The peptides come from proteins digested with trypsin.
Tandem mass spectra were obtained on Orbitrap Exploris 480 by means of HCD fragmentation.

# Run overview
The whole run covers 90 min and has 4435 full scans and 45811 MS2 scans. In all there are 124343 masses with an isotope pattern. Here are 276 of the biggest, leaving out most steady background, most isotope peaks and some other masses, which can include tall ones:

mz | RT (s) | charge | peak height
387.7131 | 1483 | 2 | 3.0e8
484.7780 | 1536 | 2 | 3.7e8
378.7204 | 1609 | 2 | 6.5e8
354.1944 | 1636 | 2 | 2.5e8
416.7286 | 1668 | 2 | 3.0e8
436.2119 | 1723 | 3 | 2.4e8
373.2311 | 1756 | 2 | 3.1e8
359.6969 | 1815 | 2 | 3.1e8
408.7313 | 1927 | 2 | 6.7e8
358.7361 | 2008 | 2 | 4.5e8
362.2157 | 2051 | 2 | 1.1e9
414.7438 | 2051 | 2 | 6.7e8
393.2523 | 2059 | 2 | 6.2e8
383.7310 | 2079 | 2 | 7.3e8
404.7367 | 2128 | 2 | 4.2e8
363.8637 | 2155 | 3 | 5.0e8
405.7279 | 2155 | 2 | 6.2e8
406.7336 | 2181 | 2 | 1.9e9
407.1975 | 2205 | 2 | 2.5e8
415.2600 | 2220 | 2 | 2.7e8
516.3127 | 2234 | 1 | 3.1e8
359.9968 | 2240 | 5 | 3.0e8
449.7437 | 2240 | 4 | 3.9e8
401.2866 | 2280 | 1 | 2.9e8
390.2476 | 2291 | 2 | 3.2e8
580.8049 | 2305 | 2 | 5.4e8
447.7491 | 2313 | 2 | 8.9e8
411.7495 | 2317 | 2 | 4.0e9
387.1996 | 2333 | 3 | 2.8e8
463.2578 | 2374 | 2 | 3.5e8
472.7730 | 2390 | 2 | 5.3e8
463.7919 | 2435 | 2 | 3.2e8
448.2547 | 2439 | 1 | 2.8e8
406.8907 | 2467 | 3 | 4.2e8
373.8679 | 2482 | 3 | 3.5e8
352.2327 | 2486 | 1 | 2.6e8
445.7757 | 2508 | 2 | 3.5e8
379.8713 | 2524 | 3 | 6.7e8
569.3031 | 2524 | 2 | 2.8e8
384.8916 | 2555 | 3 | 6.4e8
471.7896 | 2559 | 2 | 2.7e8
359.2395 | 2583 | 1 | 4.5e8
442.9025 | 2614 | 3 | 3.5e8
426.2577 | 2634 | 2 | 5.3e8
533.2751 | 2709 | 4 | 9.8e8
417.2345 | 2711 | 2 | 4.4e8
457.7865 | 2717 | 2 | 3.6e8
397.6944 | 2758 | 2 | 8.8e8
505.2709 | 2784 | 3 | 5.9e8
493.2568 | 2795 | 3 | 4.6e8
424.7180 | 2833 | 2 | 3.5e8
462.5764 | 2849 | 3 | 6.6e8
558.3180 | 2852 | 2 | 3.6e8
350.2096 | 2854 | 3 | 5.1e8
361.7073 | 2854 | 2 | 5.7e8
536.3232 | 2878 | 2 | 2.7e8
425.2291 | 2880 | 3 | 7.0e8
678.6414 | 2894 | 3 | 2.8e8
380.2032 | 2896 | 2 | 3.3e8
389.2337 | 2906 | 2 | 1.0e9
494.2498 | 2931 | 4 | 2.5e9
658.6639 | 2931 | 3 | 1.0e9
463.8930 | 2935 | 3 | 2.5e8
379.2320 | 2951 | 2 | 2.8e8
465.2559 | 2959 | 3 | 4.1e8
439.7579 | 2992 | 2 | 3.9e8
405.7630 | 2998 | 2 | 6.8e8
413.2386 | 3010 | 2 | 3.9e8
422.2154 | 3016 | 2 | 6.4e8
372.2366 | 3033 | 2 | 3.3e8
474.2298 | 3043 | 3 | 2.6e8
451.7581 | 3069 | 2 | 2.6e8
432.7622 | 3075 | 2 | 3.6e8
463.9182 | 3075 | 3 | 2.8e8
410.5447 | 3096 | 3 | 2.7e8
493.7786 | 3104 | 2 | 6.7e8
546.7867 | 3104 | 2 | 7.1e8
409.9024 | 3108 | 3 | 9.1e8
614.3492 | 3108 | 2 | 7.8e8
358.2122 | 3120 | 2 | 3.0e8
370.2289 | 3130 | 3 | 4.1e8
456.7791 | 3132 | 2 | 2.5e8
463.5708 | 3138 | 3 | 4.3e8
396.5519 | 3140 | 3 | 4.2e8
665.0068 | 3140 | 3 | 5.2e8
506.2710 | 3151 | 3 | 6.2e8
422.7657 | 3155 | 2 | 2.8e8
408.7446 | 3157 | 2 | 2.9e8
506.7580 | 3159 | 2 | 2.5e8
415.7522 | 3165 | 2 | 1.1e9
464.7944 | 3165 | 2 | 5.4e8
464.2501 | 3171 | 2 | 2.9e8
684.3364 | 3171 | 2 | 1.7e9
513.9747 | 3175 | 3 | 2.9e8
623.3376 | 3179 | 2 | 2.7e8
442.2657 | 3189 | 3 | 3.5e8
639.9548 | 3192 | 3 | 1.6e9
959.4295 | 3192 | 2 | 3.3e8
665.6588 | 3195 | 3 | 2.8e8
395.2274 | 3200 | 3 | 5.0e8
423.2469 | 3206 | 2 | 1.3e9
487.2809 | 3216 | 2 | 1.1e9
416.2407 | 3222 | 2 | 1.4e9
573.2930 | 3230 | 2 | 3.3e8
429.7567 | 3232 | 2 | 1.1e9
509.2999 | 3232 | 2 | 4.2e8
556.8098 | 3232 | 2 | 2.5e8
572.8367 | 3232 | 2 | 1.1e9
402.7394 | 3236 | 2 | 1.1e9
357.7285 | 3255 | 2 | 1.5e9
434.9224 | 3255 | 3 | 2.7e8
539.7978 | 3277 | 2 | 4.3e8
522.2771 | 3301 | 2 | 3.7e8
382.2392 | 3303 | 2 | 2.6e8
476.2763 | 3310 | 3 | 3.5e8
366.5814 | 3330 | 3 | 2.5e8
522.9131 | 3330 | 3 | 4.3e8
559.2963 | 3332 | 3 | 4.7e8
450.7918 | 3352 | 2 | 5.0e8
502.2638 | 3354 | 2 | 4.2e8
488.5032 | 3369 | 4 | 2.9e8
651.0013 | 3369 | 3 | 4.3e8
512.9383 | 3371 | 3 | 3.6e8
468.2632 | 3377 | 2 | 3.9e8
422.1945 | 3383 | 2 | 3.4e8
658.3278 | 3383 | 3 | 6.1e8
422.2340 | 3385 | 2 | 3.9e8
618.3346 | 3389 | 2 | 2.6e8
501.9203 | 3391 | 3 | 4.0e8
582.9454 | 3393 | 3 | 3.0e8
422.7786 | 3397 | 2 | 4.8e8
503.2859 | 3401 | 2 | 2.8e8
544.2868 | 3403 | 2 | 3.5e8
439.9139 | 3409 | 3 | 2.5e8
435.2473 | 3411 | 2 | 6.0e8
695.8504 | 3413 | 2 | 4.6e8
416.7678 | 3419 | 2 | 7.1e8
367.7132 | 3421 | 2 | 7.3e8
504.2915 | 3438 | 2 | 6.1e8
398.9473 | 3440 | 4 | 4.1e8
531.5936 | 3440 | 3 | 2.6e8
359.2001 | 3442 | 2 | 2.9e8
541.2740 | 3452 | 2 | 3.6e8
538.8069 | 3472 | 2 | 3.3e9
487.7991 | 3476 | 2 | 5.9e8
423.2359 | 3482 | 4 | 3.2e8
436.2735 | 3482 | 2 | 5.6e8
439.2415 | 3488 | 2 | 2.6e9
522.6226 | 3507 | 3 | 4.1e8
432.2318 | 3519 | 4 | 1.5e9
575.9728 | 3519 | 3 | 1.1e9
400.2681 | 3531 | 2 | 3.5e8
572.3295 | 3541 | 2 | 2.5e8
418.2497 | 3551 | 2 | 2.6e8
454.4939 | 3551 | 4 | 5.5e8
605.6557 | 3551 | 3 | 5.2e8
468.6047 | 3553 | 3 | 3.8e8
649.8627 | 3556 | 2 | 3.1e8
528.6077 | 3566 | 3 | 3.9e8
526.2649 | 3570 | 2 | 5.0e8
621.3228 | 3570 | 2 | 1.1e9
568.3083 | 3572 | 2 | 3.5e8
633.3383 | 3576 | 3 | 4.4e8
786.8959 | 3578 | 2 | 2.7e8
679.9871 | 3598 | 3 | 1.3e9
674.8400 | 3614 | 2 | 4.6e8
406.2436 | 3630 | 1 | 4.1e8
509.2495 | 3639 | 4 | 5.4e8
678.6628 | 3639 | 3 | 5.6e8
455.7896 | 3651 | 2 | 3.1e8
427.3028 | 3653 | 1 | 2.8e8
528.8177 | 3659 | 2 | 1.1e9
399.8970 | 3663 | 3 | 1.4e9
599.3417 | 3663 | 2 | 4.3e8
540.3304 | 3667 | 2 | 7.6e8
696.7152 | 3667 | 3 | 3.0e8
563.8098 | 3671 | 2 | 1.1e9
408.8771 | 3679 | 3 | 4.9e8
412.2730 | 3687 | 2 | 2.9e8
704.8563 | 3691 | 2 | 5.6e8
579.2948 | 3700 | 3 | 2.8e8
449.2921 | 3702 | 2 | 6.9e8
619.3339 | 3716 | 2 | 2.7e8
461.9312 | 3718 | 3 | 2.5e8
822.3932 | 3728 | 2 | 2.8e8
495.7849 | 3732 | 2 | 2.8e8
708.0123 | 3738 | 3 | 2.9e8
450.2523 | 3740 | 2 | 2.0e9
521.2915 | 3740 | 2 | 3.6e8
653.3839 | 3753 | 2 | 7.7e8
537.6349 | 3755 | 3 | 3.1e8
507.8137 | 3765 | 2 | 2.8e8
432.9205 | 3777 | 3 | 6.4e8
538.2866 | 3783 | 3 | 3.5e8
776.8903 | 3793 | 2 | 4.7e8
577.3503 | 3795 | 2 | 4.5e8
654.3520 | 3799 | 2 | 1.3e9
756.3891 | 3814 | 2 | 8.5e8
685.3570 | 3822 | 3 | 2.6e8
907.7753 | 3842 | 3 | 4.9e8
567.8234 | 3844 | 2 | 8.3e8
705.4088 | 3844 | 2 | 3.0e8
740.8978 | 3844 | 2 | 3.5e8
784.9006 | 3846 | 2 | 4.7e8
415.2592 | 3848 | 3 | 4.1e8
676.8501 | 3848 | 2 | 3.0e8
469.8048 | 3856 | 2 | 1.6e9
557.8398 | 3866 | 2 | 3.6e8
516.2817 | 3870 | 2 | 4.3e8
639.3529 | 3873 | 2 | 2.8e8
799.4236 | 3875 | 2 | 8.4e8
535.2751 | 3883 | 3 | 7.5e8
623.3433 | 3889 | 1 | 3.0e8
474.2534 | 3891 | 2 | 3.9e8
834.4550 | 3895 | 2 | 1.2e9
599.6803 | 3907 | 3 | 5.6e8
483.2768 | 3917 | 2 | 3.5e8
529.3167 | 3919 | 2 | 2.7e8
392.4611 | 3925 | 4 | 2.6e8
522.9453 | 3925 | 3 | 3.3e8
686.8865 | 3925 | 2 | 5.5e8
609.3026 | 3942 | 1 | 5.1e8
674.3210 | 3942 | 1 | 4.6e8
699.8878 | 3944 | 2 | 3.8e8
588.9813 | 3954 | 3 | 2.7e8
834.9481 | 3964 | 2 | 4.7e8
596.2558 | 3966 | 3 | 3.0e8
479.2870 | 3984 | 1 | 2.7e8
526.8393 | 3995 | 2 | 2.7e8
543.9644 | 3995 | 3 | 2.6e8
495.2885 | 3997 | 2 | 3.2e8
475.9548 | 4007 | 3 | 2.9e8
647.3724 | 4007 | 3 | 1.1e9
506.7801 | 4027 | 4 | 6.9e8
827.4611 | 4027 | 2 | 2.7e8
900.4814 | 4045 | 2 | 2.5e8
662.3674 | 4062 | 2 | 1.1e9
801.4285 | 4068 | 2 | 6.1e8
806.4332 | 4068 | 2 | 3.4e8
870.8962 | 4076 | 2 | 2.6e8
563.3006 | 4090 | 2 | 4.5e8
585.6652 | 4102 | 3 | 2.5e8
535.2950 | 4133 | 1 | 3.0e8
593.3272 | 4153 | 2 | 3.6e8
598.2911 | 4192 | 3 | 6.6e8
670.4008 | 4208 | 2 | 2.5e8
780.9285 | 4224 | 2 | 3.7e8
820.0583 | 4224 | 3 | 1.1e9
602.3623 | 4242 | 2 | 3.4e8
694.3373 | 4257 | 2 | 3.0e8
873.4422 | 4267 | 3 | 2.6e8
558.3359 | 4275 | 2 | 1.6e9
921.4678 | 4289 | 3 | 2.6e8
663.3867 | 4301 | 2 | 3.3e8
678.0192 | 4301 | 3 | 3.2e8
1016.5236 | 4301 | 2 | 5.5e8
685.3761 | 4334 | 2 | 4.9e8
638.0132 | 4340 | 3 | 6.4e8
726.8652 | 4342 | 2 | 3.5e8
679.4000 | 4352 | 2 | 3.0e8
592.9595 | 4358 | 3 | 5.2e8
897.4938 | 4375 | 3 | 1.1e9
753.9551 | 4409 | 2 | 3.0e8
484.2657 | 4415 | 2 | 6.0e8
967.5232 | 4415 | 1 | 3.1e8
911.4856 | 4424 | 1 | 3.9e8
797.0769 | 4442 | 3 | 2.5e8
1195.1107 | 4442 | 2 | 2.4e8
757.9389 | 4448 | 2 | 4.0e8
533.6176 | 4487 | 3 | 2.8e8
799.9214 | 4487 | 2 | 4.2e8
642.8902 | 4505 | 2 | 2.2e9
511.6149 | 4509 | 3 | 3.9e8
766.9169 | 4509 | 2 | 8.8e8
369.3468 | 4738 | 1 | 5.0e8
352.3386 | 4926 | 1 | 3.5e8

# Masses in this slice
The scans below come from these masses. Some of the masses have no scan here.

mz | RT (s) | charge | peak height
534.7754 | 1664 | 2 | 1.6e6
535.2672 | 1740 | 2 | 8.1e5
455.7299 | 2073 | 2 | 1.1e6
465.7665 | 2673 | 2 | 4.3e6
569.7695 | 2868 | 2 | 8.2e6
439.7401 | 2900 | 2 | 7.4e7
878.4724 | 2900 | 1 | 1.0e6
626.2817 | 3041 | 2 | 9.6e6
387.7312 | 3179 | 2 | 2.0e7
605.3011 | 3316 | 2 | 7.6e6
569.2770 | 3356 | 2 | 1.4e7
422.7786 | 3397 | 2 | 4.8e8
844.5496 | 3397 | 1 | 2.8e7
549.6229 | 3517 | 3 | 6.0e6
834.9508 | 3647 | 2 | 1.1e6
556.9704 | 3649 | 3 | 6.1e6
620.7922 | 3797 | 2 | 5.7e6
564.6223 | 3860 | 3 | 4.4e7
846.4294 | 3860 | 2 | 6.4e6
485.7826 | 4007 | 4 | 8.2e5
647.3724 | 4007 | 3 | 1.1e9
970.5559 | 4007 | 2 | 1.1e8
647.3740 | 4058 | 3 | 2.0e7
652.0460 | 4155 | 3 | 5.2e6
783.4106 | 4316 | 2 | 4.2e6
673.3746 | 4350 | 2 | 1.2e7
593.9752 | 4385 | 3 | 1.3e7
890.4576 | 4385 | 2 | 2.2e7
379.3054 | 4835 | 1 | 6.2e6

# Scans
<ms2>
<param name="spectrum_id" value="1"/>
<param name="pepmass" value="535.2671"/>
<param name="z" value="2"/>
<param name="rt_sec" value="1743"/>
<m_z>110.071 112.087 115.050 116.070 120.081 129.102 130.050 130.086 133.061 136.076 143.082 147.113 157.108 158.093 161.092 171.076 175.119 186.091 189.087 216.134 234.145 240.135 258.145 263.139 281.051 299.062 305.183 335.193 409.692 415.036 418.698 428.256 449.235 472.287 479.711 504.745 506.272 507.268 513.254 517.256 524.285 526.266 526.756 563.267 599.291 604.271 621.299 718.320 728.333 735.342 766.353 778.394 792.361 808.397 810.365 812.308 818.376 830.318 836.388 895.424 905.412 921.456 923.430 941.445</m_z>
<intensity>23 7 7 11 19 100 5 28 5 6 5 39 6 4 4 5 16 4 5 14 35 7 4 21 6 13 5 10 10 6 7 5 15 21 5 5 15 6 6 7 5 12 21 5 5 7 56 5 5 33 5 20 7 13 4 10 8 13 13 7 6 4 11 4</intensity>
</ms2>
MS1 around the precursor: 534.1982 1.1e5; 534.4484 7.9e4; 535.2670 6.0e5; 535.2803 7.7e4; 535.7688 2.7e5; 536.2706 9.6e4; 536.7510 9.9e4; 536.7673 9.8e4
Matched peaks: 112.087 = imm. R-NH3; 120.081 = imm. F; 129.102 = y_1-H2O; 130.086 = y_1-NH3; 147.113 = y_1; 161.092 = TS-CO internal; 171.076 = TS-H2O internal; 189.087 = TS internal; 216.134 = y_2-H2O; 234.145 = y_2; 335.193 = y_3; 409.692 = b_7-H2O 2+; 418.698 = b_7 2+; 449.235 = y_4; 506.272 = b_4; 526.266 = prec-H2O 2+; 526.756 = prec-NH3 2+; 604.271 = b_5-NH3; 621.299 = b_5; 718.320 = b_6-NH3; 735.342 = b_6; 766.353 = y_7; 808.397 = a_7; 818.376 = b_7-H2O; 836.388 = b_7; 895.424 = a_8; 905.412 = b_8-H2O; 923.430 = b_8
First choice: RFTTN(deam)NTSK
Est. probability: 99%

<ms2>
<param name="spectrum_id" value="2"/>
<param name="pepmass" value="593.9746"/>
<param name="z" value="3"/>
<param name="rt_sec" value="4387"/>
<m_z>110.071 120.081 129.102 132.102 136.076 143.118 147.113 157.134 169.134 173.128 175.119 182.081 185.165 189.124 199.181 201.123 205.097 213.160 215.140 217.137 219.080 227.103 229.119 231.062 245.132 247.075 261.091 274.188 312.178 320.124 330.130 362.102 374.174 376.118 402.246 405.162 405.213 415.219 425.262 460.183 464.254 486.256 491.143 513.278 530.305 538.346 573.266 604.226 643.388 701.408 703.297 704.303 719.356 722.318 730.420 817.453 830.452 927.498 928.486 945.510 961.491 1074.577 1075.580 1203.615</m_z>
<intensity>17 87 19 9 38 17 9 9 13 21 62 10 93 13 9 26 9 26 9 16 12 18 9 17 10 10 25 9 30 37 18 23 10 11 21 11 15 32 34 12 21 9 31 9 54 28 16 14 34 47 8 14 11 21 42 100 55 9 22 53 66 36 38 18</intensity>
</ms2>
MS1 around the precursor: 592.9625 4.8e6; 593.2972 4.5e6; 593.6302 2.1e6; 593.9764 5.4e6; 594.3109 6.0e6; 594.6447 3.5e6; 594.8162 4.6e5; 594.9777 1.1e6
Matched peaks: 120.081 = imm. F; 175.119 = y_1; 205.097 = b_2; 274.188 = y_2; 320.124 = b_3; 402.246 = y_3; 464.254 = y_8-H2O 2+; 513.278 = y_4-NH3; 530.305 = y_4; 643.388 = y_5; 704.303 = b_7-H2O; 722.318 = b_7; 730.420 = y_6; 817.453 = y_7; 927.498 = y_8-H2O; 928.486 = y_8-NH3; 945.510 = y_8
First choice: FGDIMSAIQSSIQQVR
Est. probability: 99%
Further peaks fit a co-eluting peptide: IVDDMELMEYLIHR, charge 3, m/z 592.96; its peaks: 213.160 = b_2; 312.178 = y_2; 425.262 = y_3; 538.346 = y_4; 701.408 = y_5; 703.297 = b_6; 830.452 = y_6; 961.491 = y_7; 1074.577 = y_8; 1203.615 = y_9

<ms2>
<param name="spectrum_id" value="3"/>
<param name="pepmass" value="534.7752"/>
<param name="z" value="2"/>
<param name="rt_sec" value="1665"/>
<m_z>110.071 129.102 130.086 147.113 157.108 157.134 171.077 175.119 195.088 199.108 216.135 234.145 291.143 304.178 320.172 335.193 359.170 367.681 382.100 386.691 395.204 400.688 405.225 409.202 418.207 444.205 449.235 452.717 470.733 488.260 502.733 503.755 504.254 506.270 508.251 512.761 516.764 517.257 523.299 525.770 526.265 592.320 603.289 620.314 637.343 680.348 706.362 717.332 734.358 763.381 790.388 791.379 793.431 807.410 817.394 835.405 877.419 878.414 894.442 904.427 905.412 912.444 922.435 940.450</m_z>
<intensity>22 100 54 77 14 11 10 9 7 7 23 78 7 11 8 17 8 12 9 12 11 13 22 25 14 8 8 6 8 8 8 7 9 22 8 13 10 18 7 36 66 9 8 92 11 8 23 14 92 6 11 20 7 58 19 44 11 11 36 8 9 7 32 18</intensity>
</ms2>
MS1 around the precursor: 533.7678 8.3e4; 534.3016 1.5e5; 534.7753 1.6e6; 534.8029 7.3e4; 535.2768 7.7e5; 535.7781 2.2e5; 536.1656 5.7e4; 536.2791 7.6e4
Relative to scan 1, the neutral mass is about 0.98 Da lighter. Shared peaks include scan 1's b_4, y_1, y_2, y_3 and y_4. Moved by the same mass, divided by the ion's charge: that scan's b_5 to 620.314, b_6 to 734.358, b_7 to 835.405, b_7 2+ to 418.207, b_8 to 922.435.
Matched peaks: 129.102 = y_1-H2O; 130.086 = y_1-NH3; 147.113 = y_1; 216.135 = y_2-H2O; 234.145 = y_2; 304.178 = b_2; 335.193 = y_3; 359.170 = b_6-NH3 2+; 367.681 = b_6 2+; 405.225 = b_3; 409.202 = b_7-H2O 2+; 418.207 = b_7 2+; 449.235 = y_4; 452.717 = b_8-H2O 2+; 488.260 = b_4-H2O; 506.270 = b_4; 525.770 = prec-H2O 2+; 526.265 = prec-NH3 2+; 592.320 = a_5; 603.289 = b_5-NH3; 620.314 = b_5; 706.362 = a_6; 717.332 = b_6-NH3; 734.358 = b_6; 807.410 = a_7; 817.394 = b_7-H2O; 835.405 = b_7; 894.442 = a_8; 904.427 = b_8-H2O; 905.412 = b_8-NH3; 912.444 = y_8; 922.435 = b_8
First choice: RFTTNNTSK
Est. probability: 99%

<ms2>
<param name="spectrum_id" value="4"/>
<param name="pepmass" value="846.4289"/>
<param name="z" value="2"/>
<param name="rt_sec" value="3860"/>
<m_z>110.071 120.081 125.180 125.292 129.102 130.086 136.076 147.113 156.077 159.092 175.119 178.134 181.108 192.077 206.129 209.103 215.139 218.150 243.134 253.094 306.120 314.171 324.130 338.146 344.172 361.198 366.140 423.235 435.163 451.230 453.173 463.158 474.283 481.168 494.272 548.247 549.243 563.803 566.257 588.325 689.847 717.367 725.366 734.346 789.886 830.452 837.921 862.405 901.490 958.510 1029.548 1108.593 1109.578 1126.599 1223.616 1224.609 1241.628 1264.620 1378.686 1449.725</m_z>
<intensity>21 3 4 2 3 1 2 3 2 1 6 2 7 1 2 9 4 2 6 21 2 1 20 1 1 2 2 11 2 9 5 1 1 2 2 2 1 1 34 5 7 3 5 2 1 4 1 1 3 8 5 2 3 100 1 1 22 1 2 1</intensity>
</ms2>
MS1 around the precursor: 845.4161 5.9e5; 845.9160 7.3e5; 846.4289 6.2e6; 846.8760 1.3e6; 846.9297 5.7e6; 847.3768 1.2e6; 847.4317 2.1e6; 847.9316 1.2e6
Matched peaks: 110.071 = imm. H; 159.092 = imm. W; 175.119 = y_1; 181.108 = AH-CO internal; 209.103 = AH internal; 215.139 = a_2; 243.134 = b_2; 253.094 = HD internal; 314.171 = b_3; 324.130 = AHD internal; 338.146 = EAH internal; 344.172 = y_2-NH3; 361.198 = y_2; 423.235 = a_4; 451.230 = b_4; 453.173 = EAHD internal; 474.283 = y_3; 548.247 = b_5-H2O; 563.803 = y_10 2+; 566.257 = b_5; 588.325 = y_4; 689.847 = y_12 2+; 717.367 = y_5; 725.366 = y_13 2+; 734.346 = b_7; 789.886 = y_14 2+; 830.452 = y_6; 837.921 = prec-NH3 2+; 862.405 = b_9; 901.490 = y_7; 958.510 = y_8; 1029.548 = y_9; 1108.593 = y_10-H2O; 1109.578 = y_10-NH3; 1126.599 = y_10; 1223.616 = y_11-H2O; 1224.609 = y_11-NH3; 1241.628 = y_11; 1378.686 = y_12; 1449.725 = y_13
First choice: LEAHDPAGALENLWR
Est. probability: 99%

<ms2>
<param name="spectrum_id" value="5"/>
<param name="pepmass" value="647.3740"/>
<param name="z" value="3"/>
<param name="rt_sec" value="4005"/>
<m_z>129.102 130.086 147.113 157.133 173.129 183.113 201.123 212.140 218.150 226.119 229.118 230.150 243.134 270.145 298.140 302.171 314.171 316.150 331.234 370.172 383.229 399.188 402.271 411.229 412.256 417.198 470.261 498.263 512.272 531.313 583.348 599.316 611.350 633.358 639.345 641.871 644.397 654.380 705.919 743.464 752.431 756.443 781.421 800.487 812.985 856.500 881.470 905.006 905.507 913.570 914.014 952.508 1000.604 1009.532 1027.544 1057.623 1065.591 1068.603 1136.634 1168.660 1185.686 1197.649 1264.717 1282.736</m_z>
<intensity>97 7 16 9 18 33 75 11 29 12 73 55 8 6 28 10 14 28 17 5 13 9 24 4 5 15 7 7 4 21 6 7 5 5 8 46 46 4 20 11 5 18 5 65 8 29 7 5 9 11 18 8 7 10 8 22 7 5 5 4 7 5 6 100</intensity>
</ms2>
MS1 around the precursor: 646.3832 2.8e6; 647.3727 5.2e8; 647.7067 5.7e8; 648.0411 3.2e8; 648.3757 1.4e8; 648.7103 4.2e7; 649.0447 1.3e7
Matched peaks: 129.102 = y_1-H2O; 130.086 = y_1-NH3; 147.113 = y_1; 201.123 = a_2; 212.140 = TK-H2O internal; 218.150 = y_2; 226.119 = PQ internal; 229.118 = b_2; 230.150 = TK internal; 243.134 = LE internal; 298.140 = b_3-H2O; 302.171 = SLT internal; 314.171 = LEA internal; 316.150 = b_3; 331.234 = y_3; 370.172 = PQGS internal; 402.271 = y_4; 417.198 = DSLT internal; 512.272 = b_5-H2O; 531.313 = y_5; 633.358 = y_13-NH3 2+; 641.871 = y_13 2+; 644.397 = y_6; 705.919 = y_14 2+; 743.464 = y_7; 756.443 = y_15 2+; 800.487 = y_8; 812.985 = y_16 2+; 856.500 = y_17 2+; 905.006 = y_18-H2O 2+; 905.507 = y_18-NH3 2+; 913.570 = y_9; 914.014 = y_18 2+; 1000.604 = y_10; 1009.532 = b_10-H2O; 1027.544 = b_10; 1057.623 = y_11; 1168.660 = y_12-NH3; 1185.686 = y_12; 1197.649 = b_12; 1264.717 = y_13-H2O; 1282.736 = y_13
First choice: LDSLTKPQGSLGVLEALAK
Est. probability: 99%

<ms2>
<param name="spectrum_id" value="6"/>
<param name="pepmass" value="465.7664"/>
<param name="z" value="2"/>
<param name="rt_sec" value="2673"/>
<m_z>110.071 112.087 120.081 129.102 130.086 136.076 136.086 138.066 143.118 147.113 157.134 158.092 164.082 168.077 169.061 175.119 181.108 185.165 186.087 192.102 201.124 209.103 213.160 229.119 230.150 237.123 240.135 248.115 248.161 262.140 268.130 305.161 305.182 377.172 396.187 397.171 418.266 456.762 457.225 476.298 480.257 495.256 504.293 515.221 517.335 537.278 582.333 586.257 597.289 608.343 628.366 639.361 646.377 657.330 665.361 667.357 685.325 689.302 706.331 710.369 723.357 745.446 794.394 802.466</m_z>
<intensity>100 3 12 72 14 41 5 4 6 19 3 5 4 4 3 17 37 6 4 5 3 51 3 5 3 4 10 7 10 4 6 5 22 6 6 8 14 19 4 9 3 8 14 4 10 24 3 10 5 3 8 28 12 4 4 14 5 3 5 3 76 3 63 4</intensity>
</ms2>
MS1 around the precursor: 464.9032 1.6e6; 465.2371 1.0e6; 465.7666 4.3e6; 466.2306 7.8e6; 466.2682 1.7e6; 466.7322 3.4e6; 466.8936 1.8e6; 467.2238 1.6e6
Matched peaks: 129.102 = y_1-H2O; 130.086 = y_1-NH3; 147.113 = y_1; 158.092 = a_2; 168.077 = b_2-H2O; 169.061 = b_2-NH3; 186.087 = b_2; 201.124 = y_4-NH3 2+; 230.150 = y_2-H2O; 248.161 = y_2; 268.130 = b_3-NH3; 305.182 = y_3; 396.187 = b_4-H2O; 397.171 = b_4-NH3; 418.266 = y_4; 456.762 = prec-H2O 2+; 495.256 = b_5-H2O; 517.335 = y_5; 608.343 = b_6-H2O; 628.366 = y_6-H2O; 646.377 = y_6; 665.361 = b_7-H2O; 745.446 = y_7; 802.466 = y_8
First choice: QGVEVIGTK
Est. probability: 99%
Further peaks fit a co-eluting peptide: NRDEAVLAYDTK, charge 3, m/z 465.57; its peaks: 515.221 = b_4; 586.257 = b_5; 597.289 = y_5; 685.325 = b_6; 710.369 = y_6

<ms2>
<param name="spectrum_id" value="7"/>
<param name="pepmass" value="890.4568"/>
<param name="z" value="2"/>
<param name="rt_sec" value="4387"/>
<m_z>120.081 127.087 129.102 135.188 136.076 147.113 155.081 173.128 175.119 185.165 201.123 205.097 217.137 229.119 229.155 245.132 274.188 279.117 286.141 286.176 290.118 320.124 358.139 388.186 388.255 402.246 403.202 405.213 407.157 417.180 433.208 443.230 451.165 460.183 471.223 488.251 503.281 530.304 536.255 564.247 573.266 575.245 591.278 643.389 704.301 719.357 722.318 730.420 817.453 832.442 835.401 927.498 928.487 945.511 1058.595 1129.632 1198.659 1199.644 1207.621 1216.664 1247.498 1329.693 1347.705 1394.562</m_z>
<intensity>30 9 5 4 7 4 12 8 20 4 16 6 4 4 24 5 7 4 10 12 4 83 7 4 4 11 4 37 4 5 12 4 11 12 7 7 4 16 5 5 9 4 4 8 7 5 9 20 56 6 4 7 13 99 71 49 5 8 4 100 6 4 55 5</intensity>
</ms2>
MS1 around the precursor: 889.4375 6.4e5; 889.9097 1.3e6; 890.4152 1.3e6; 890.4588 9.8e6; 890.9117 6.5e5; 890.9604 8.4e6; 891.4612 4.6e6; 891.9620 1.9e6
Same neutral mass as scan 2, in a different charge state and at about the same time. The peaks in common include scan 2's y_1, y_2, y_3, y_4, y_5, y_6, y_7 and y_8.
Matched peaks: 120.081 = imm. F; 173.128 = SI-CO internal; 175.119 = y_1; 201.123 = SI internal; 205.097 = b_2; 217.137 = IM-CO internal; 229.119 = DI internal; 245.132 = IM internal; 274.188 = y_2; 286.141 = GDI internal; 290.118 = MSA internal; 320.124 = b_3; 402.246 = y_3; 403.202 = IMSA internal; 405.213 = a_4; 417.180 = GDIM internal; 433.208 = b_4; 530.304 = y_4; 536.255 = a_5; 564.247 = b_5; 643.389 = y_5; 704.301 = b_7-H2O; 722.318 = b_7; 730.420 = y_6; 817.453 = y_7; 835.401 = b_8; 927.498 = y_8-H2O; 928.487 = y_8-NH3; 945.511 = y_8; 1058.595 = y_9; 1129.632 = y_10; 1198.659 = y_11-H2O; 1199.644 = y_11-NH3; 1216.664 = y_11; 1329.693 = y_12-H2O; 1347.705 = y_12
First choice: FGDIMSAIQSSIQQVR
Est. probability: 99%

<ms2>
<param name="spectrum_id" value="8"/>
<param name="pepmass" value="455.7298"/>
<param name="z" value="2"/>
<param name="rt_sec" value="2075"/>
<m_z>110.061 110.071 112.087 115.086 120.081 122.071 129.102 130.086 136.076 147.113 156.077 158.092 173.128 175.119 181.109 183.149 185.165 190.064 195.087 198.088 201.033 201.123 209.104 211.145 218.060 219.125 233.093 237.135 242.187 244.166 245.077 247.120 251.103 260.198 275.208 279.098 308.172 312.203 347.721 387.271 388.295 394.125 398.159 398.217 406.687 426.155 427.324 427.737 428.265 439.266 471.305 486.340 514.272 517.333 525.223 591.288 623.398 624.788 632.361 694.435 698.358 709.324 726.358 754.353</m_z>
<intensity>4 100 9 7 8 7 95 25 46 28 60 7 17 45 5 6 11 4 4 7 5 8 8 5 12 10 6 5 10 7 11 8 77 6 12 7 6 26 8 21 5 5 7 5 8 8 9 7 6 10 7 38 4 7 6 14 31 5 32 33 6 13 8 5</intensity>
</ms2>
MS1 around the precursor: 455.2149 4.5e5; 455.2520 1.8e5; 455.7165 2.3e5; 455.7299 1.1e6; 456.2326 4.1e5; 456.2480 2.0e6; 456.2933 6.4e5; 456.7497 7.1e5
Matched peaks: 129.102 = y_1-H2O; 130.086 = y_1-NH3; 136.076 = imm. Y; 147.113 = y_1; 251.103 = a_2; 275.208 = y_2; 279.098 = b_2; 308.172 = y_5-NH3 2+; 388.295 = y_3; 394.125 = b_3; 398.217 = y_6 2+; 517.333 = y_4; 632.361 = y_5
First choice: DYDEIKK
Est. probability: 99%
Further peaks fit a co-eluting peptide: GC(cam)AHVIVR, charge 2, m/z 456.25; its peaks: 175.119 = y_1; 218.060 = b_2; 387.271 = y_3; 426.155 = b_4; 486.340 = y_4; 525.223 = b_5; 623.398 = y_5; 694.435 = y_6

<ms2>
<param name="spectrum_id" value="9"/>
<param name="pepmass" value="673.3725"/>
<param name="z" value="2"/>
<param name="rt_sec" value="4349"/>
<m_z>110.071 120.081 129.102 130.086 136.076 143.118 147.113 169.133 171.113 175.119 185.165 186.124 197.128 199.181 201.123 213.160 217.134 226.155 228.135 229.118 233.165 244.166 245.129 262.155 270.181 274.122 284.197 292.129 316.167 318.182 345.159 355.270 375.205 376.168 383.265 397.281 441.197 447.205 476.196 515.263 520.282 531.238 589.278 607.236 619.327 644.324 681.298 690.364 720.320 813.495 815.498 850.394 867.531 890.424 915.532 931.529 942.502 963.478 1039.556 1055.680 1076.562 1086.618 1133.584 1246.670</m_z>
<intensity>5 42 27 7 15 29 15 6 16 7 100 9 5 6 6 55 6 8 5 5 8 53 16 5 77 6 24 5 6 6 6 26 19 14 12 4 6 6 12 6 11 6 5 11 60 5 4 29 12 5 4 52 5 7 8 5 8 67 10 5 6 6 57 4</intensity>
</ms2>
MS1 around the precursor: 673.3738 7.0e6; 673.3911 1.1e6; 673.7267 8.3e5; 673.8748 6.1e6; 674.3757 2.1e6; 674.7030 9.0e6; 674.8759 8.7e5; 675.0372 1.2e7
Matched peaks: 120.081 = imm. F; 129.102 = y_1-H2O; 130.086 = y_1-NH3; 143.118 = LG-CO internal; 147.113 = y_1; 171.113 = LG internal; 185.165 = a_2; 213.160 = b_2; 217.134 = PF-CO internal; 226.155 = y_2-H2O; 244.166 = y_2; 245.129 = PF internal; 270.181 = b_3; 274.122 = LC(cam) internal; 284.197 = LGI internal; 316.167 = APF internal; 345.159 = LC(cam)A internal; 355.270 = a_4; 375.205 = y_3; 376.168 = PFM internal; 383.265 = b_4; 397.281 = LGIL internal; 447.205 = APFM internal; 476.196 = C(cam)APF internal; 619.327 = y_5; 690.364 = y_6; 850.394 = y_7; 963.478 = y_8; 1076.562 = y_9; 1133.584 = y_10; 1246.670 = y_11
First choice: VLGILC(cam)APFMPK
Est. probability: 99%

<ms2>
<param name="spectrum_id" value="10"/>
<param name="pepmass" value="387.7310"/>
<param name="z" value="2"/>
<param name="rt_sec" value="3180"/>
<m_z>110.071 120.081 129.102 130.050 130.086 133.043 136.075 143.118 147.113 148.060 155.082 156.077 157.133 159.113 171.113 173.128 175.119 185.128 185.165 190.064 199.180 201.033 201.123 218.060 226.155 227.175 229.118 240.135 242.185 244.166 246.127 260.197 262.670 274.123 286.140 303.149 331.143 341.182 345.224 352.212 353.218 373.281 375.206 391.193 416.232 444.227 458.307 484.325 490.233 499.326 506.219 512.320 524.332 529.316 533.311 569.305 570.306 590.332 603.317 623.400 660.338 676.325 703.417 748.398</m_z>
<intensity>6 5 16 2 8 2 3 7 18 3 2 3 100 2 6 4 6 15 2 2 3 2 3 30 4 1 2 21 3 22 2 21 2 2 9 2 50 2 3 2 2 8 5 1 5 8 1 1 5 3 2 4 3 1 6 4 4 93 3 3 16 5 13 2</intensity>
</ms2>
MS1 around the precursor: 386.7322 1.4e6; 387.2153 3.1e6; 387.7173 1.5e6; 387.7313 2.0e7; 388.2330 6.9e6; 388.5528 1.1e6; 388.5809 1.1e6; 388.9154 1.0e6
Matched peaks: 129.102 = y_1-H2O; 130.086 = y_1-NH3; 133.043 = imm. C(cam); 143.118 = LG-CO internal; 147.113 = y_1; 157.133 = a_2; 171.113 = LG internal; 185.128 = b_2; 190.064 = GC(cam)-CO internal; 199.180 = LL-CO internal; 218.060 = GC(cam) internal; 227.175 = LL internal; 242.185 = y_2-H2O; 246.127 = C(cam)L-CO internal; 260.197 = y_2; 274.123 = C(cam)L internal; 331.143 = LGC(cam) internal; 352.212 = y_6 2+; 373.281 = y_3; 444.227 = LGC(cam)L internal; 533.311 = y_4; 590.332 = y_5; 703.417 = y_6
First choice: ALGC(cam)LLK
Est. probability: 99%

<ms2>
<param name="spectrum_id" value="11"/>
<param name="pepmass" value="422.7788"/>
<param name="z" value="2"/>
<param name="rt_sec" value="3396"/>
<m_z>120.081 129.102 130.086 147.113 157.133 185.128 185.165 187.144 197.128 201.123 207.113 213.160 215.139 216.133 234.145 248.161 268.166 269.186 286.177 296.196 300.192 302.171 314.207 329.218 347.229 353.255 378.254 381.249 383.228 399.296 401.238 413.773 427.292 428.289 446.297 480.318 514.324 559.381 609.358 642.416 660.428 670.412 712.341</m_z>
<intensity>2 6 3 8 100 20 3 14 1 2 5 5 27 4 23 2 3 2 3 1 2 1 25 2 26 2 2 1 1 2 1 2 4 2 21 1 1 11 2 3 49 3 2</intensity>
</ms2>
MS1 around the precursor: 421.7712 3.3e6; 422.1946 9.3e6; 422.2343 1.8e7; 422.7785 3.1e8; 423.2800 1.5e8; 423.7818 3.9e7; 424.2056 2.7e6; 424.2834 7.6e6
Matched peaks: 129.102 = y_1-H2O; 130.086 = y_1-NH3; 147.113 = y_1; 157.133 = a_2; 185.128 = b_2; 185.165 = LV-CO internal; 201.123 = LS internal; 213.160 = LV internal; 215.139 = y_4-NH3 2+; 216.133 = y_2-H2O; 234.145 = y_2; 268.166 = b_3-H2O; 286.177 = b_3; 296.196 = TLV-H2O internal; 300.192 = VLS internal; 314.207 = TLV internal; 329.218 = y_3-H2O; 347.229 = y_3; 378.254 = y_7-H2O 2+; 381.249 = b_4-H2O; 413.773 = prec-H2O 2+; 427.292 = ITLV internal; 428.289 = y_4-H2O; 446.297 = y_4; 480.318 = b_5-H2O; 559.381 = y_5; 642.416 = y_6-H2O; 660.428 = y_6
First choice: AITLVLSK
Est. probability: 90%
Runners-up: ALTIVISK, 10%
The sequence fits with Ile and with Leu.

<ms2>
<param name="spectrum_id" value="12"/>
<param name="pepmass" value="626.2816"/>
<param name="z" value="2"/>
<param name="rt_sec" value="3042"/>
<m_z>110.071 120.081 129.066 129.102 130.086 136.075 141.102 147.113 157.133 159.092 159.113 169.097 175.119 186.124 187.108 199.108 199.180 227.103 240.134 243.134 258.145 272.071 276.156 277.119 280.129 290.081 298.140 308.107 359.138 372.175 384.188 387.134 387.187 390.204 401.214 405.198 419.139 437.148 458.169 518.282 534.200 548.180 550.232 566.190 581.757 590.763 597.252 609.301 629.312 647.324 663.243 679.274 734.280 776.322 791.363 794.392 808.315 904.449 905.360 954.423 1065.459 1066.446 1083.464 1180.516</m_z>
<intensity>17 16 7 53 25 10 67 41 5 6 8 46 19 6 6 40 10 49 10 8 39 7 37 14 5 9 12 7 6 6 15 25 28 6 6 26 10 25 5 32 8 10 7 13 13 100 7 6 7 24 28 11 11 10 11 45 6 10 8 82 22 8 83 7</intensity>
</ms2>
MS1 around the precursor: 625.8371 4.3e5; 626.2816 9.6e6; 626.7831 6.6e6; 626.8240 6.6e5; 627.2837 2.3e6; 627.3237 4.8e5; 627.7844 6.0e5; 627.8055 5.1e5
Matched peaks: 120.081 = imm. F; 129.102 = y_1-H2O; 130.086 = y_1-NH3; 141.102 = a_2; 147.113 = y_1; 169.097 = b_2; 199.108 = PE-CO internal; 227.103 = PE internal; 243.134 = EI internal; 258.145 = y_2-H2O; 272.071 = EC(cam)-H2O internal; 276.156 = y_2; 277.119 = FE internal; 280.129 = b_3-H2O; 290.081 = EC(cam) internal; 298.140 = b_3; 308.107 = C(cam)F internal; 372.175 = EIE internal; 387.134 = PEC(cam) internal; 387.187 = y_3-H2O; 390.204 = FEI internal; 405.198 = y_3; 419.139 = EC(cam)F-H2O internal; 437.148 = EC(cam)F internal; 458.169 = b_4; 518.282 = y_4; 534.200 = PEC(cam)F internal; 550.232 = C(cam)FEI internal; 566.190 = EC(cam)FE internal; 581.757 = y_9-H2O 2+; 590.763 = y_9 2+; 629.312 = y_5-H2O; 647.324 = y_5; 663.243 = PEC(cam)FE internal; 734.280 = b_6; 776.322 = PEC(cam)FEI internal; 794.392 = y_6; 954.423 = y_7; 1065.459 = y_8-H2O; 1066.446 = y_8-NH3; 1083.464 = y_8; 1180.516 = y_9
First choice: APEC(cam)FEIEEK
Est. probability: 99%

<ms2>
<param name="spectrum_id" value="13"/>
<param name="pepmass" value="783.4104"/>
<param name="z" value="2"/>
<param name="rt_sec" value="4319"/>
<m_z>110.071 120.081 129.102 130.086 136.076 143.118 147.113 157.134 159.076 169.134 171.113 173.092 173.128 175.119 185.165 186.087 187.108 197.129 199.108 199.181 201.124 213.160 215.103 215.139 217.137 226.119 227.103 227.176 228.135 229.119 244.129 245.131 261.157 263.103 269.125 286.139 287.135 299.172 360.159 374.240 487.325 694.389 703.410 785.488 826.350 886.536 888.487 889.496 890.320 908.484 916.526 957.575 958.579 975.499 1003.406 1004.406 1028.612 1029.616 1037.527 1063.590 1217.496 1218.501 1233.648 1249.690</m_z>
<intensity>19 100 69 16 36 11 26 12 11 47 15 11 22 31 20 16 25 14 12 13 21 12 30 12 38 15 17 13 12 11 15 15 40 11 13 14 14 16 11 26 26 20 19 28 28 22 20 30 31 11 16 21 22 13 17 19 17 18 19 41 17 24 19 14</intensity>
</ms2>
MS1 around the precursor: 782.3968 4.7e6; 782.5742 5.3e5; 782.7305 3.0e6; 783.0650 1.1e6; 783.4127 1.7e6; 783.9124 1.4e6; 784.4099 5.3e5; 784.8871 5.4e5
Matched peaks: 120.081 = imm. F; 175.119 = y_1; 703.410 = y_7; 916.526 = y_9; 1063.590 = y_10; 1249.690 = y_12
First choice: GMQSVFNVVTGLASR
Est. probability: 90%

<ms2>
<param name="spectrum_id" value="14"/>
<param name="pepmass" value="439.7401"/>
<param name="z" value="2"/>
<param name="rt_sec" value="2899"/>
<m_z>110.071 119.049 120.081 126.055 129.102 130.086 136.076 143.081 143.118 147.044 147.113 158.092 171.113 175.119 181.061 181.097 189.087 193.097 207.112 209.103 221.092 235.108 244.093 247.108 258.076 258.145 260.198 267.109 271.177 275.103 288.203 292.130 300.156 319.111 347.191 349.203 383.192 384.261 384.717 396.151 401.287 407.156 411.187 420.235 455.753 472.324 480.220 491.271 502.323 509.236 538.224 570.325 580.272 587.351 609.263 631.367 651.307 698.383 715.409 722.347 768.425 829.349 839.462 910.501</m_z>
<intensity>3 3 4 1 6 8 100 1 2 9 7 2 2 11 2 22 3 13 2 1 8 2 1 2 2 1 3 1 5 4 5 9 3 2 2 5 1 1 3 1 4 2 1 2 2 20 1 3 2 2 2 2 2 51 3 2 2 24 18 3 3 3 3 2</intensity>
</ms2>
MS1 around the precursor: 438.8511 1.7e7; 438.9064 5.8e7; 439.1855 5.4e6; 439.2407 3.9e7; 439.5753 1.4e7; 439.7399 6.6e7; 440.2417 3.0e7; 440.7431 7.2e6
Matched peaks: 136.076 = imm. Y; 158.092 = y_1-NH3; 175.119 = y_1; 244.093 = QD internal; 271.177 = y_2-NH3; 275.103 = b_2-NH3; 288.203 = y_2; 292.130 = b_2; 300.156 = DAL internal; 349.203 = y_6-H2O 2+; 384.261 = y_3-NH3; 401.287 = y_3; 407.156 = b_3; 472.324 = y_4; 570.325 = y_5-NH3; 587.351 = y_5; 698.383 = y_6-NH3; 715.409 = y_6
First choice: YQDALLR
Est. probability: 90%
Runners-up: YQDAIIR, 10%
The sequence fits with Ile and with Leu.
Further peaks fit a co-eluting peptide: IGYAAAHEEIIK, charge 3, m/z 438.91; its peaks: 147.113 = y_1; 171.113 = b_2; 260.198 = y_2; 502.323 = y_4; 631.367 = y_5; 768.425 = y_6; 839.462 = y_7; 910.501 = y_8

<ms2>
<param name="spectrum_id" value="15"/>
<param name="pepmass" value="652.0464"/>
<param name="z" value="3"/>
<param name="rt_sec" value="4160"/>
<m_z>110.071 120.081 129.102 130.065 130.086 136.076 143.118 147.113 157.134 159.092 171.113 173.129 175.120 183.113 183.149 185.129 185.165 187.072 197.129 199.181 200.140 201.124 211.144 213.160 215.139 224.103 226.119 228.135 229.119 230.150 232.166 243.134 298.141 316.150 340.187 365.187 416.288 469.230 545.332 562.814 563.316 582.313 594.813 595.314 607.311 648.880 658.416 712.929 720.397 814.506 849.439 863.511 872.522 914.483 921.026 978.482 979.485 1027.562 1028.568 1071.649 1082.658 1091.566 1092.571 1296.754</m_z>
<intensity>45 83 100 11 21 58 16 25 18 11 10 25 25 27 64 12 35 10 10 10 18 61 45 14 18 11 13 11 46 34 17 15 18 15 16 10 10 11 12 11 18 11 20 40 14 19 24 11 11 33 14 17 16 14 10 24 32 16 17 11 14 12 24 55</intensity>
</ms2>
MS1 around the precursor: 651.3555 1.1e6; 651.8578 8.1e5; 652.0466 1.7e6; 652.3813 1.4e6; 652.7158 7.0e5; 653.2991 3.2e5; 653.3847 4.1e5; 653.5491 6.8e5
Matched peaks: nothing assigned
First choice: no reliable match

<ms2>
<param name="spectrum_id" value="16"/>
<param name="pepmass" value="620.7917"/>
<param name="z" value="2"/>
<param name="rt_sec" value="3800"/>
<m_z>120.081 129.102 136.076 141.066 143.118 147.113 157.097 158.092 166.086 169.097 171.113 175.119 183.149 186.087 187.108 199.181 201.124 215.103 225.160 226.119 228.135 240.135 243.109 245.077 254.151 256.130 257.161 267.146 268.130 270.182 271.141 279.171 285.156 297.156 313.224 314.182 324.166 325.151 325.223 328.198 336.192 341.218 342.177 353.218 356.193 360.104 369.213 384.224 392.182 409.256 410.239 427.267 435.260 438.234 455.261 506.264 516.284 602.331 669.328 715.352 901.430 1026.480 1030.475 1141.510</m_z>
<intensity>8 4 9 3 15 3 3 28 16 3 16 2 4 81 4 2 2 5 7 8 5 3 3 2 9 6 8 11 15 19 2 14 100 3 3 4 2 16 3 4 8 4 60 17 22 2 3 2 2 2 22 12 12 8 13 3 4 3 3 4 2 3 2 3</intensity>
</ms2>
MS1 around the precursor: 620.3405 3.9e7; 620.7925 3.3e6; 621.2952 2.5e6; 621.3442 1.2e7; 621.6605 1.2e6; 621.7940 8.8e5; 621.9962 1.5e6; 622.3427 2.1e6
Matched peaks: 129.102 = y_1-H2O; 136.076 = imm. Y; 147.113 = y_1; 187.108 = a_2; 215.103 = b_2; 506.264 = y_4; 669.328 = y_5; 1026.480 = y_8; 1141.510 = y_9
First choice: VDEDLYDLMK
Est. probability: 90%

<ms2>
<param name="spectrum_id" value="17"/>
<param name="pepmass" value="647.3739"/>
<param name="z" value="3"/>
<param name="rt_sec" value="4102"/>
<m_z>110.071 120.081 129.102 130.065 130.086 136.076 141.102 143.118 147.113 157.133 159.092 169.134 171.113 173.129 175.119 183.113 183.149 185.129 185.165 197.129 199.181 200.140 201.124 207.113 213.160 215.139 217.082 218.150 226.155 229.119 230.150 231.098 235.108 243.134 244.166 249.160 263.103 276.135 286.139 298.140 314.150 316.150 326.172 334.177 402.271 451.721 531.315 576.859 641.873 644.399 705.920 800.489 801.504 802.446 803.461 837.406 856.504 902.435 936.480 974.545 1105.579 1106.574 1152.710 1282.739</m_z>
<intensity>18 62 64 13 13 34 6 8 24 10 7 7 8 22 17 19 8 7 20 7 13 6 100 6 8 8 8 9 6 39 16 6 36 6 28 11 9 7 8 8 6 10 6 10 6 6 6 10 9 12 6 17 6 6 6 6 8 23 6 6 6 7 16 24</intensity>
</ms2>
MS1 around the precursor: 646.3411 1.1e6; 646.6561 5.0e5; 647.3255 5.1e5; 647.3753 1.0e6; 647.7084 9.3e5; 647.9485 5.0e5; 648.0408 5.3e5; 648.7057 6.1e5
Same precursor as scan 5, but 2 min later. Recurring here: scan 5's y_4, y_5, y_6, y_8, y_13, y_13 2+, y_14 2+ and y_17 2+.
Matched peaks: 129.102 = y_1-H2O; 130.086 = y_1-NH3; 147.113 = y_1; 200.140 = y_2-H2O; 201.124 = a_2; 218.150 = y_2; 229.119 = b_2; 298.140 = b_3-H2O; 316.150 = b_3; 402.271 = y_4; 531.315 = y_5; 641.873 = y_13 2+; 644.399 = y_6; 705.920 = y_14 2+; 800.489 = y_8; 856.504 = y_17 2+; 1282.739 = y_13
First choice: LDSLTKPQGSLGVLEALAK
Est. probability: 99%

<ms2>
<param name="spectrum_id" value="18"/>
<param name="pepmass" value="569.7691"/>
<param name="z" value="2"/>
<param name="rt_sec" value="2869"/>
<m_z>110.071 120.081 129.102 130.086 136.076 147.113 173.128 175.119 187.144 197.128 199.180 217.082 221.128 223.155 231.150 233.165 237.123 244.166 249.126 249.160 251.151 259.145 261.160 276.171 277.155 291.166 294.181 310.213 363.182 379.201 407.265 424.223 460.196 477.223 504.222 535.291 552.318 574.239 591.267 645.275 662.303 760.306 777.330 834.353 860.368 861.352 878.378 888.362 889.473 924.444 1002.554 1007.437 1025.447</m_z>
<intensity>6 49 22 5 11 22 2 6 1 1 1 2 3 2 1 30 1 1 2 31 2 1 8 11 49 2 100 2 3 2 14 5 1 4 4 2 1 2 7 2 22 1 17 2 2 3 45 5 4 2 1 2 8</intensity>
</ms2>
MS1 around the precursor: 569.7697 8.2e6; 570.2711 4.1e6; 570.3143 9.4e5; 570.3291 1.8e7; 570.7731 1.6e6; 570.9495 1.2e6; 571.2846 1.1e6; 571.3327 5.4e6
Matched peaks: 120.081 = imm. F; 175.119 = y_1; 217.082 = TD internal; 233.165 = a_2; 261.160 = b_2; 363.182 = y_3; 460.196 = y_4-NH3; 477.223 = y_4; 504.222 = y_9-H2O 2+; 574.239 = y_5-NH3; 591.267 = y_5; 760.306 = y_7-NH3; 777.330 = y_7; 860.368 = y_8-H2O; 861.352 = y_8-NH3; 878.378 = y_8; 1007.437 = y_9-H2O; 1025.447 = y_9
First choice: LFTDANNGMR
Est. probability: 99%

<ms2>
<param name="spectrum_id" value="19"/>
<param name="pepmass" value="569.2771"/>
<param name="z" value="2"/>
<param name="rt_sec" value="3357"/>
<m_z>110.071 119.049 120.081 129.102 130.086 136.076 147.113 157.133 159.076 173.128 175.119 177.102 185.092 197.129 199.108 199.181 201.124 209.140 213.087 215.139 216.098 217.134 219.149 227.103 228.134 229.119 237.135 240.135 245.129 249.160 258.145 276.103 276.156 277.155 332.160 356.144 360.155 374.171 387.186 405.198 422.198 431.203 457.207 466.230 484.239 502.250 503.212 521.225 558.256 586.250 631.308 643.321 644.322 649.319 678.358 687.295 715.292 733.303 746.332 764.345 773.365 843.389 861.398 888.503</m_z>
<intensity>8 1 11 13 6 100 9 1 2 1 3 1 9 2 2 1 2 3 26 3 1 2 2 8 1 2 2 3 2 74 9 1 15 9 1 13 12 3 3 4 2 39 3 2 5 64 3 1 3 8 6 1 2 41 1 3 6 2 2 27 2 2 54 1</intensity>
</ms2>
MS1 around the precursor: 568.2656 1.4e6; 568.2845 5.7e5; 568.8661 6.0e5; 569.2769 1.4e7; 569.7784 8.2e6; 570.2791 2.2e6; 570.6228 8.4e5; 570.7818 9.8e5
Matched peaks: 120.081 = imm. F; 129.102 = y_1-H2O; 130.086 = y_1-NH3; 136.076 = imm. Y; 147.113 = y_1; 185.092 = PD-CO internal; 199.108 = PE-CO internal; 213.087 = PD internal; 217.134 = FP-CO internal; 227.103 = PE internal; 245.129 = FP internal; 249.160 = a_2; 258.145 = y_2-H2O; 276.156 = y_2; 277.155 = b_2; 356.144 = PEE internal; 360.155 = PDF internal; 374.171 = FPE internal; 387.186 = y_3-H2O; 405.198 = y_3; 422.198 = y_7-H2O 2+; 431.203 = y_7 2+; 457.207 = PDFP internal; 484.239 = y_4-H2O; 502.250 = y_4; 503.212 = FPEE internal; 586.250 = PDFPE internal; 631.308 = y_5-H2O; 649.319 = y_5; 715.292 = PDFPEE internal; 746.332 = y_6-H2O; 764.345 = y_6; 843.389 = y_7-H2O; 861.398 = y_7
First choice: YLPDFPEEK
Est. probability: 99%

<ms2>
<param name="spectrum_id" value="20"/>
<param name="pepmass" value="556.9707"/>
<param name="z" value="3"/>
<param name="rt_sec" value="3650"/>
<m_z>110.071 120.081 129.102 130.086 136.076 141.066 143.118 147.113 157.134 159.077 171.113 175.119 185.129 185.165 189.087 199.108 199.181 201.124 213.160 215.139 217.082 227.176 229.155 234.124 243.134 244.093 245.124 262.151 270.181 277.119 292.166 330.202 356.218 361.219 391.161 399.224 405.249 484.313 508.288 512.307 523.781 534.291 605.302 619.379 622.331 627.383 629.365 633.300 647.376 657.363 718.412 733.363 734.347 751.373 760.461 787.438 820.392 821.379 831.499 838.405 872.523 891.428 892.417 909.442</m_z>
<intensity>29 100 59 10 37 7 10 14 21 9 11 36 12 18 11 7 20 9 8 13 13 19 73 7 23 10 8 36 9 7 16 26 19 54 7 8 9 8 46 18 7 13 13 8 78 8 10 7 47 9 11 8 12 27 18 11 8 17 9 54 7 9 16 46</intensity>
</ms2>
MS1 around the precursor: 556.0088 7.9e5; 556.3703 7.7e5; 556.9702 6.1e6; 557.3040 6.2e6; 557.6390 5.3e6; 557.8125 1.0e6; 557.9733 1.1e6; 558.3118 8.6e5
Matched peaks: 120.081 = imm. F; 136.076 = imm. Y; 141.066 = AS-H2O internal; 157.134 = IA-CO internal; 159.077 = AS internal; 175.119 = y_1; 185.129 = IA internal; 189.087 = SE-CO internal; 199.181 = LI-CO internal; 215.139 = IE-CO internal; 217.082 = SE internal; 227.176 = LI internal; 243.134 = IE internal; 244.093 = EN internal; 245.124 = y_2-NH3; 262.151 = y_2; 292.166 = b_2; 356.218 = IEL internal; 361.219 = y_3; 391.161 = ENF internal; 405.249 = b_3; 484.313 = KIEL internal; 508.288 = y_4; 534.291 = b_4; 605.302 = y_5-NH3; 619.379 = a_5; 622.331 = y_5; 629.365 = b_5-H2O; 647.376 = b_5; 733.363 = y_6-H2O; 734.347 = y_6-NH3; 751.373 = y_6; 760.461 = b_6; 820.392 = y_7-H2O; 821.379 = y_7-NH3; 831.499 = b_7; 838.405 = y_7; 891.428 = y_8-H2O; 892.417 = y_8-NH3; 909.442 = y_8
First choice: YKIELIASENFVSR
Est. probability: 98%

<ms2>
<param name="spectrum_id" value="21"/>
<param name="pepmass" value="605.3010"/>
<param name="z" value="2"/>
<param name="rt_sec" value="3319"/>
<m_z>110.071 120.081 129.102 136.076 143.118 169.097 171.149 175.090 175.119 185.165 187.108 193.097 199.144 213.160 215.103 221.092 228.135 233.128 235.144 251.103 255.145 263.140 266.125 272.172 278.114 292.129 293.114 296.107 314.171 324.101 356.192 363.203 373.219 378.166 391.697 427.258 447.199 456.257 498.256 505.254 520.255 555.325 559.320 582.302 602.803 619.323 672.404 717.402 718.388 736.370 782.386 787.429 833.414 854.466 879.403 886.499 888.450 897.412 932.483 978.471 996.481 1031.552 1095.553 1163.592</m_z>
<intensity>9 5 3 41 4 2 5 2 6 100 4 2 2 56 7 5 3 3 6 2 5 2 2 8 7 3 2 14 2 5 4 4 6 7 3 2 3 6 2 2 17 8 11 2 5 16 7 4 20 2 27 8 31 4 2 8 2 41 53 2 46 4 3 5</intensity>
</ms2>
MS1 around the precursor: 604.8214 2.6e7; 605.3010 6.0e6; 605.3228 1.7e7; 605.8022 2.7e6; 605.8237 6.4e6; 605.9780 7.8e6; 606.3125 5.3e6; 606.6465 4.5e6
Matched peaks: 136.076 = imm. Y; 175.119 = y_1; 296.107 = a_2; 324.101 = b_2; 559.320 = y_5; 672.404 = y_6; 787.429 = y_7; 886.499 = y_8; 1031.552 = y_9-H2O
First choice: C(cam)YVDIPSTVR
Est. probability: 60%
Runners-up: something else, 40%

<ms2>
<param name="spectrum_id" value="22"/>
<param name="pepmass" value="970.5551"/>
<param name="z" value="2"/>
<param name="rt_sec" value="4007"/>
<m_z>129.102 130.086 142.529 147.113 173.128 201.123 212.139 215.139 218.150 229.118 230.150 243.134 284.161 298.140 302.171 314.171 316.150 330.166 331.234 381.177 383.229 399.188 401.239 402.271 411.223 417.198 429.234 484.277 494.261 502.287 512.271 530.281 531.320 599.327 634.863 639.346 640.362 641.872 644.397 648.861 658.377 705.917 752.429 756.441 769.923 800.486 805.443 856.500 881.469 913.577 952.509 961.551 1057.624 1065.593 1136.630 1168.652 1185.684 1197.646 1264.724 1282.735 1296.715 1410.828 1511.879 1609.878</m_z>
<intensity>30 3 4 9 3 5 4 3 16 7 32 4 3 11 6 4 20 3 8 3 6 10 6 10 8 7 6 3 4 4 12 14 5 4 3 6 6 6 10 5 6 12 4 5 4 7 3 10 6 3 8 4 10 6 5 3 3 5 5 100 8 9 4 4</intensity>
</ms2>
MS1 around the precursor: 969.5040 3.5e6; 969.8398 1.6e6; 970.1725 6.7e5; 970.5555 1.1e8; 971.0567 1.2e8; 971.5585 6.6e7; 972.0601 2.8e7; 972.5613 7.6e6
The same neutral mass as scan 17, in a different charge state, but 2 min earlier. The peaks in common include scan 17's y_2, y_4, y_6, y_8, y_13, y_13 2+, y_14 2+ and y_17 2+.
Matched peaks: 129.102 = y_1-H2O; 130.086 = y_1-NH3; 147.113 = y_1; 201.123 = a_2; 212.139 = TK-H2O internal; 215.139 = LT internal; 218.150 = y_2; 229.118 = b_2; 230.150 = TK internal; 243.134 = LE internal; 284.161 = SLT-H2O internal; 298.140 = b_3-H2O; 302.171 = SLT internal; 314.171 = LEA internal; 316.150 = b_3; 331.234 = y_3; 401.239 = a_4; 402.271 = y_4; 411.223 = b_4-H2O; 417.198 = DSLT internal; 429.234 = b_4; 502.287 = a_5; 512.271 = b_5-H2O; 530.281 = b_5; 599.327 = b_12 2+; 640.362 = b_6-H2O; 641.872 = y_13 2+; 644.397 = y_6; 648.861 = b_13 2+; 658.377 = b_6; 705.917 = y_14 2+; 756.441 = y_15 2+; 769.923 = b_15 2+; 800.486 = y_8; 805.443 = b_16 2+; 856.500 = y_17 2+; 913.577 = y_9; 961.551 = prec-H2O 2+; 1057.624 = y_11; 1168.652 = y_12-NH3; 1185.684 = y_12; 1197.646 = b_12; 1264.724 = y_13-H2O; 1282.735 = y_13; 1296.715 = b_13; 1410.828 = y_14; 1511.879 = y_15; 1609.878 = b_16
First choice: LDSLTKPQGSLGVLEALAK
Est. probability: 99%

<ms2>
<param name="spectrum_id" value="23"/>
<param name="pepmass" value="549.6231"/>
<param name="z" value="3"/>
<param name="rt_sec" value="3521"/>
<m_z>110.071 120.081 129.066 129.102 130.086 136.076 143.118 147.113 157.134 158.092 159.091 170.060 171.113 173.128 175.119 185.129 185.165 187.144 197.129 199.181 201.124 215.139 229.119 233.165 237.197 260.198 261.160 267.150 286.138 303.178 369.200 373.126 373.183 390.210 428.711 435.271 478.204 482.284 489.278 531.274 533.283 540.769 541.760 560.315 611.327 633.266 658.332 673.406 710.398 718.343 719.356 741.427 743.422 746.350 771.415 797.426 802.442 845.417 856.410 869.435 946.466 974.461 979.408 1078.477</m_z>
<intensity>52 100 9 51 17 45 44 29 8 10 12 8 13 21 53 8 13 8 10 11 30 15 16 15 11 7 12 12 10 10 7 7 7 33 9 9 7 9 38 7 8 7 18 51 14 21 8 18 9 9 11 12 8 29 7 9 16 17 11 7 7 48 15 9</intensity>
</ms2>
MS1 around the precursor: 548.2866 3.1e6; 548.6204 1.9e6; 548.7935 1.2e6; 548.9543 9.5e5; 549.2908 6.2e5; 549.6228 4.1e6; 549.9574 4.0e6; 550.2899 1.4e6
Matched peaks: 158.092 = y_1-NH3; 175.119 = y_1; 303.178 = y_3; 373.183 = y_4-NH3; 390.210 = y_4; 489.278 = y_5; 560.315 = y_6; 633.266 = b_5; 673.406 = y_7; 746.350 = b_6; 802.442 = y_8; 845.417 = b_7; 946.466 = a_8; 974.461 = b_8
First choice: MSREEIVEIAVSGAR
Est. probability: 99%

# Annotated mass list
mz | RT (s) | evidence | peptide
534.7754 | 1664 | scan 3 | RFTTNNTSK
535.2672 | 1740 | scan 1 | RFTTN(deam)NTSK
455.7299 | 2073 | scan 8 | DYDEIKK
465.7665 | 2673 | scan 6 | QGVEVIGTK
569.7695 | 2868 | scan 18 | LFTDANNGMR
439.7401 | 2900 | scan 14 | YQDALLR
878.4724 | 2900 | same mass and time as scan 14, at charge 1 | YQDALLR
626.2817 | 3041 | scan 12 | APEC(cam)FEIEEK
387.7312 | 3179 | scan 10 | ALGC(cam)LLK
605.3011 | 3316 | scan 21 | C(cam)YVDIPSTVR (uncertain)
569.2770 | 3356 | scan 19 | YLPDFPEEK
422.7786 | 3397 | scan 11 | AITLVLSK
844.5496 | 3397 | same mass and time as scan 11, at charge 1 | AITLVLSK
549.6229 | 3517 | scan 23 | MSREEIVEIAVSGAR
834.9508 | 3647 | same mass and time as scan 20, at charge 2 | YKIELIASENFVSR
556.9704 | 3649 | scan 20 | YKIELIASENFVSR
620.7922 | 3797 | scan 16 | VDEDLYDLMK
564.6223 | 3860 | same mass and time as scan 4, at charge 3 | LEAHDPAGALENLWR
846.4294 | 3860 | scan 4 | LEAHDPAGALENLWR
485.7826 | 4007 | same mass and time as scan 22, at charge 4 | LDSLTKPQGSLGVLEALAK
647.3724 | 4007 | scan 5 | LDSLTKPQGSLGVLEALAK
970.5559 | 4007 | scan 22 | LDSLTKPQGSLGVLEALAK
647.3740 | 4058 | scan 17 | LDSLTKPQGSLGVLEALAK
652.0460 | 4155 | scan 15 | unknown
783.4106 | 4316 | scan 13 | GMQSVFNVVTGLASR
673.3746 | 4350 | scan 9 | VLGILC(cam)APFMPK
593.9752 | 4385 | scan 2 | FGDIMSAIQSSIQQVR
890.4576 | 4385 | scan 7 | FGDIMSAIQSSIQQVR
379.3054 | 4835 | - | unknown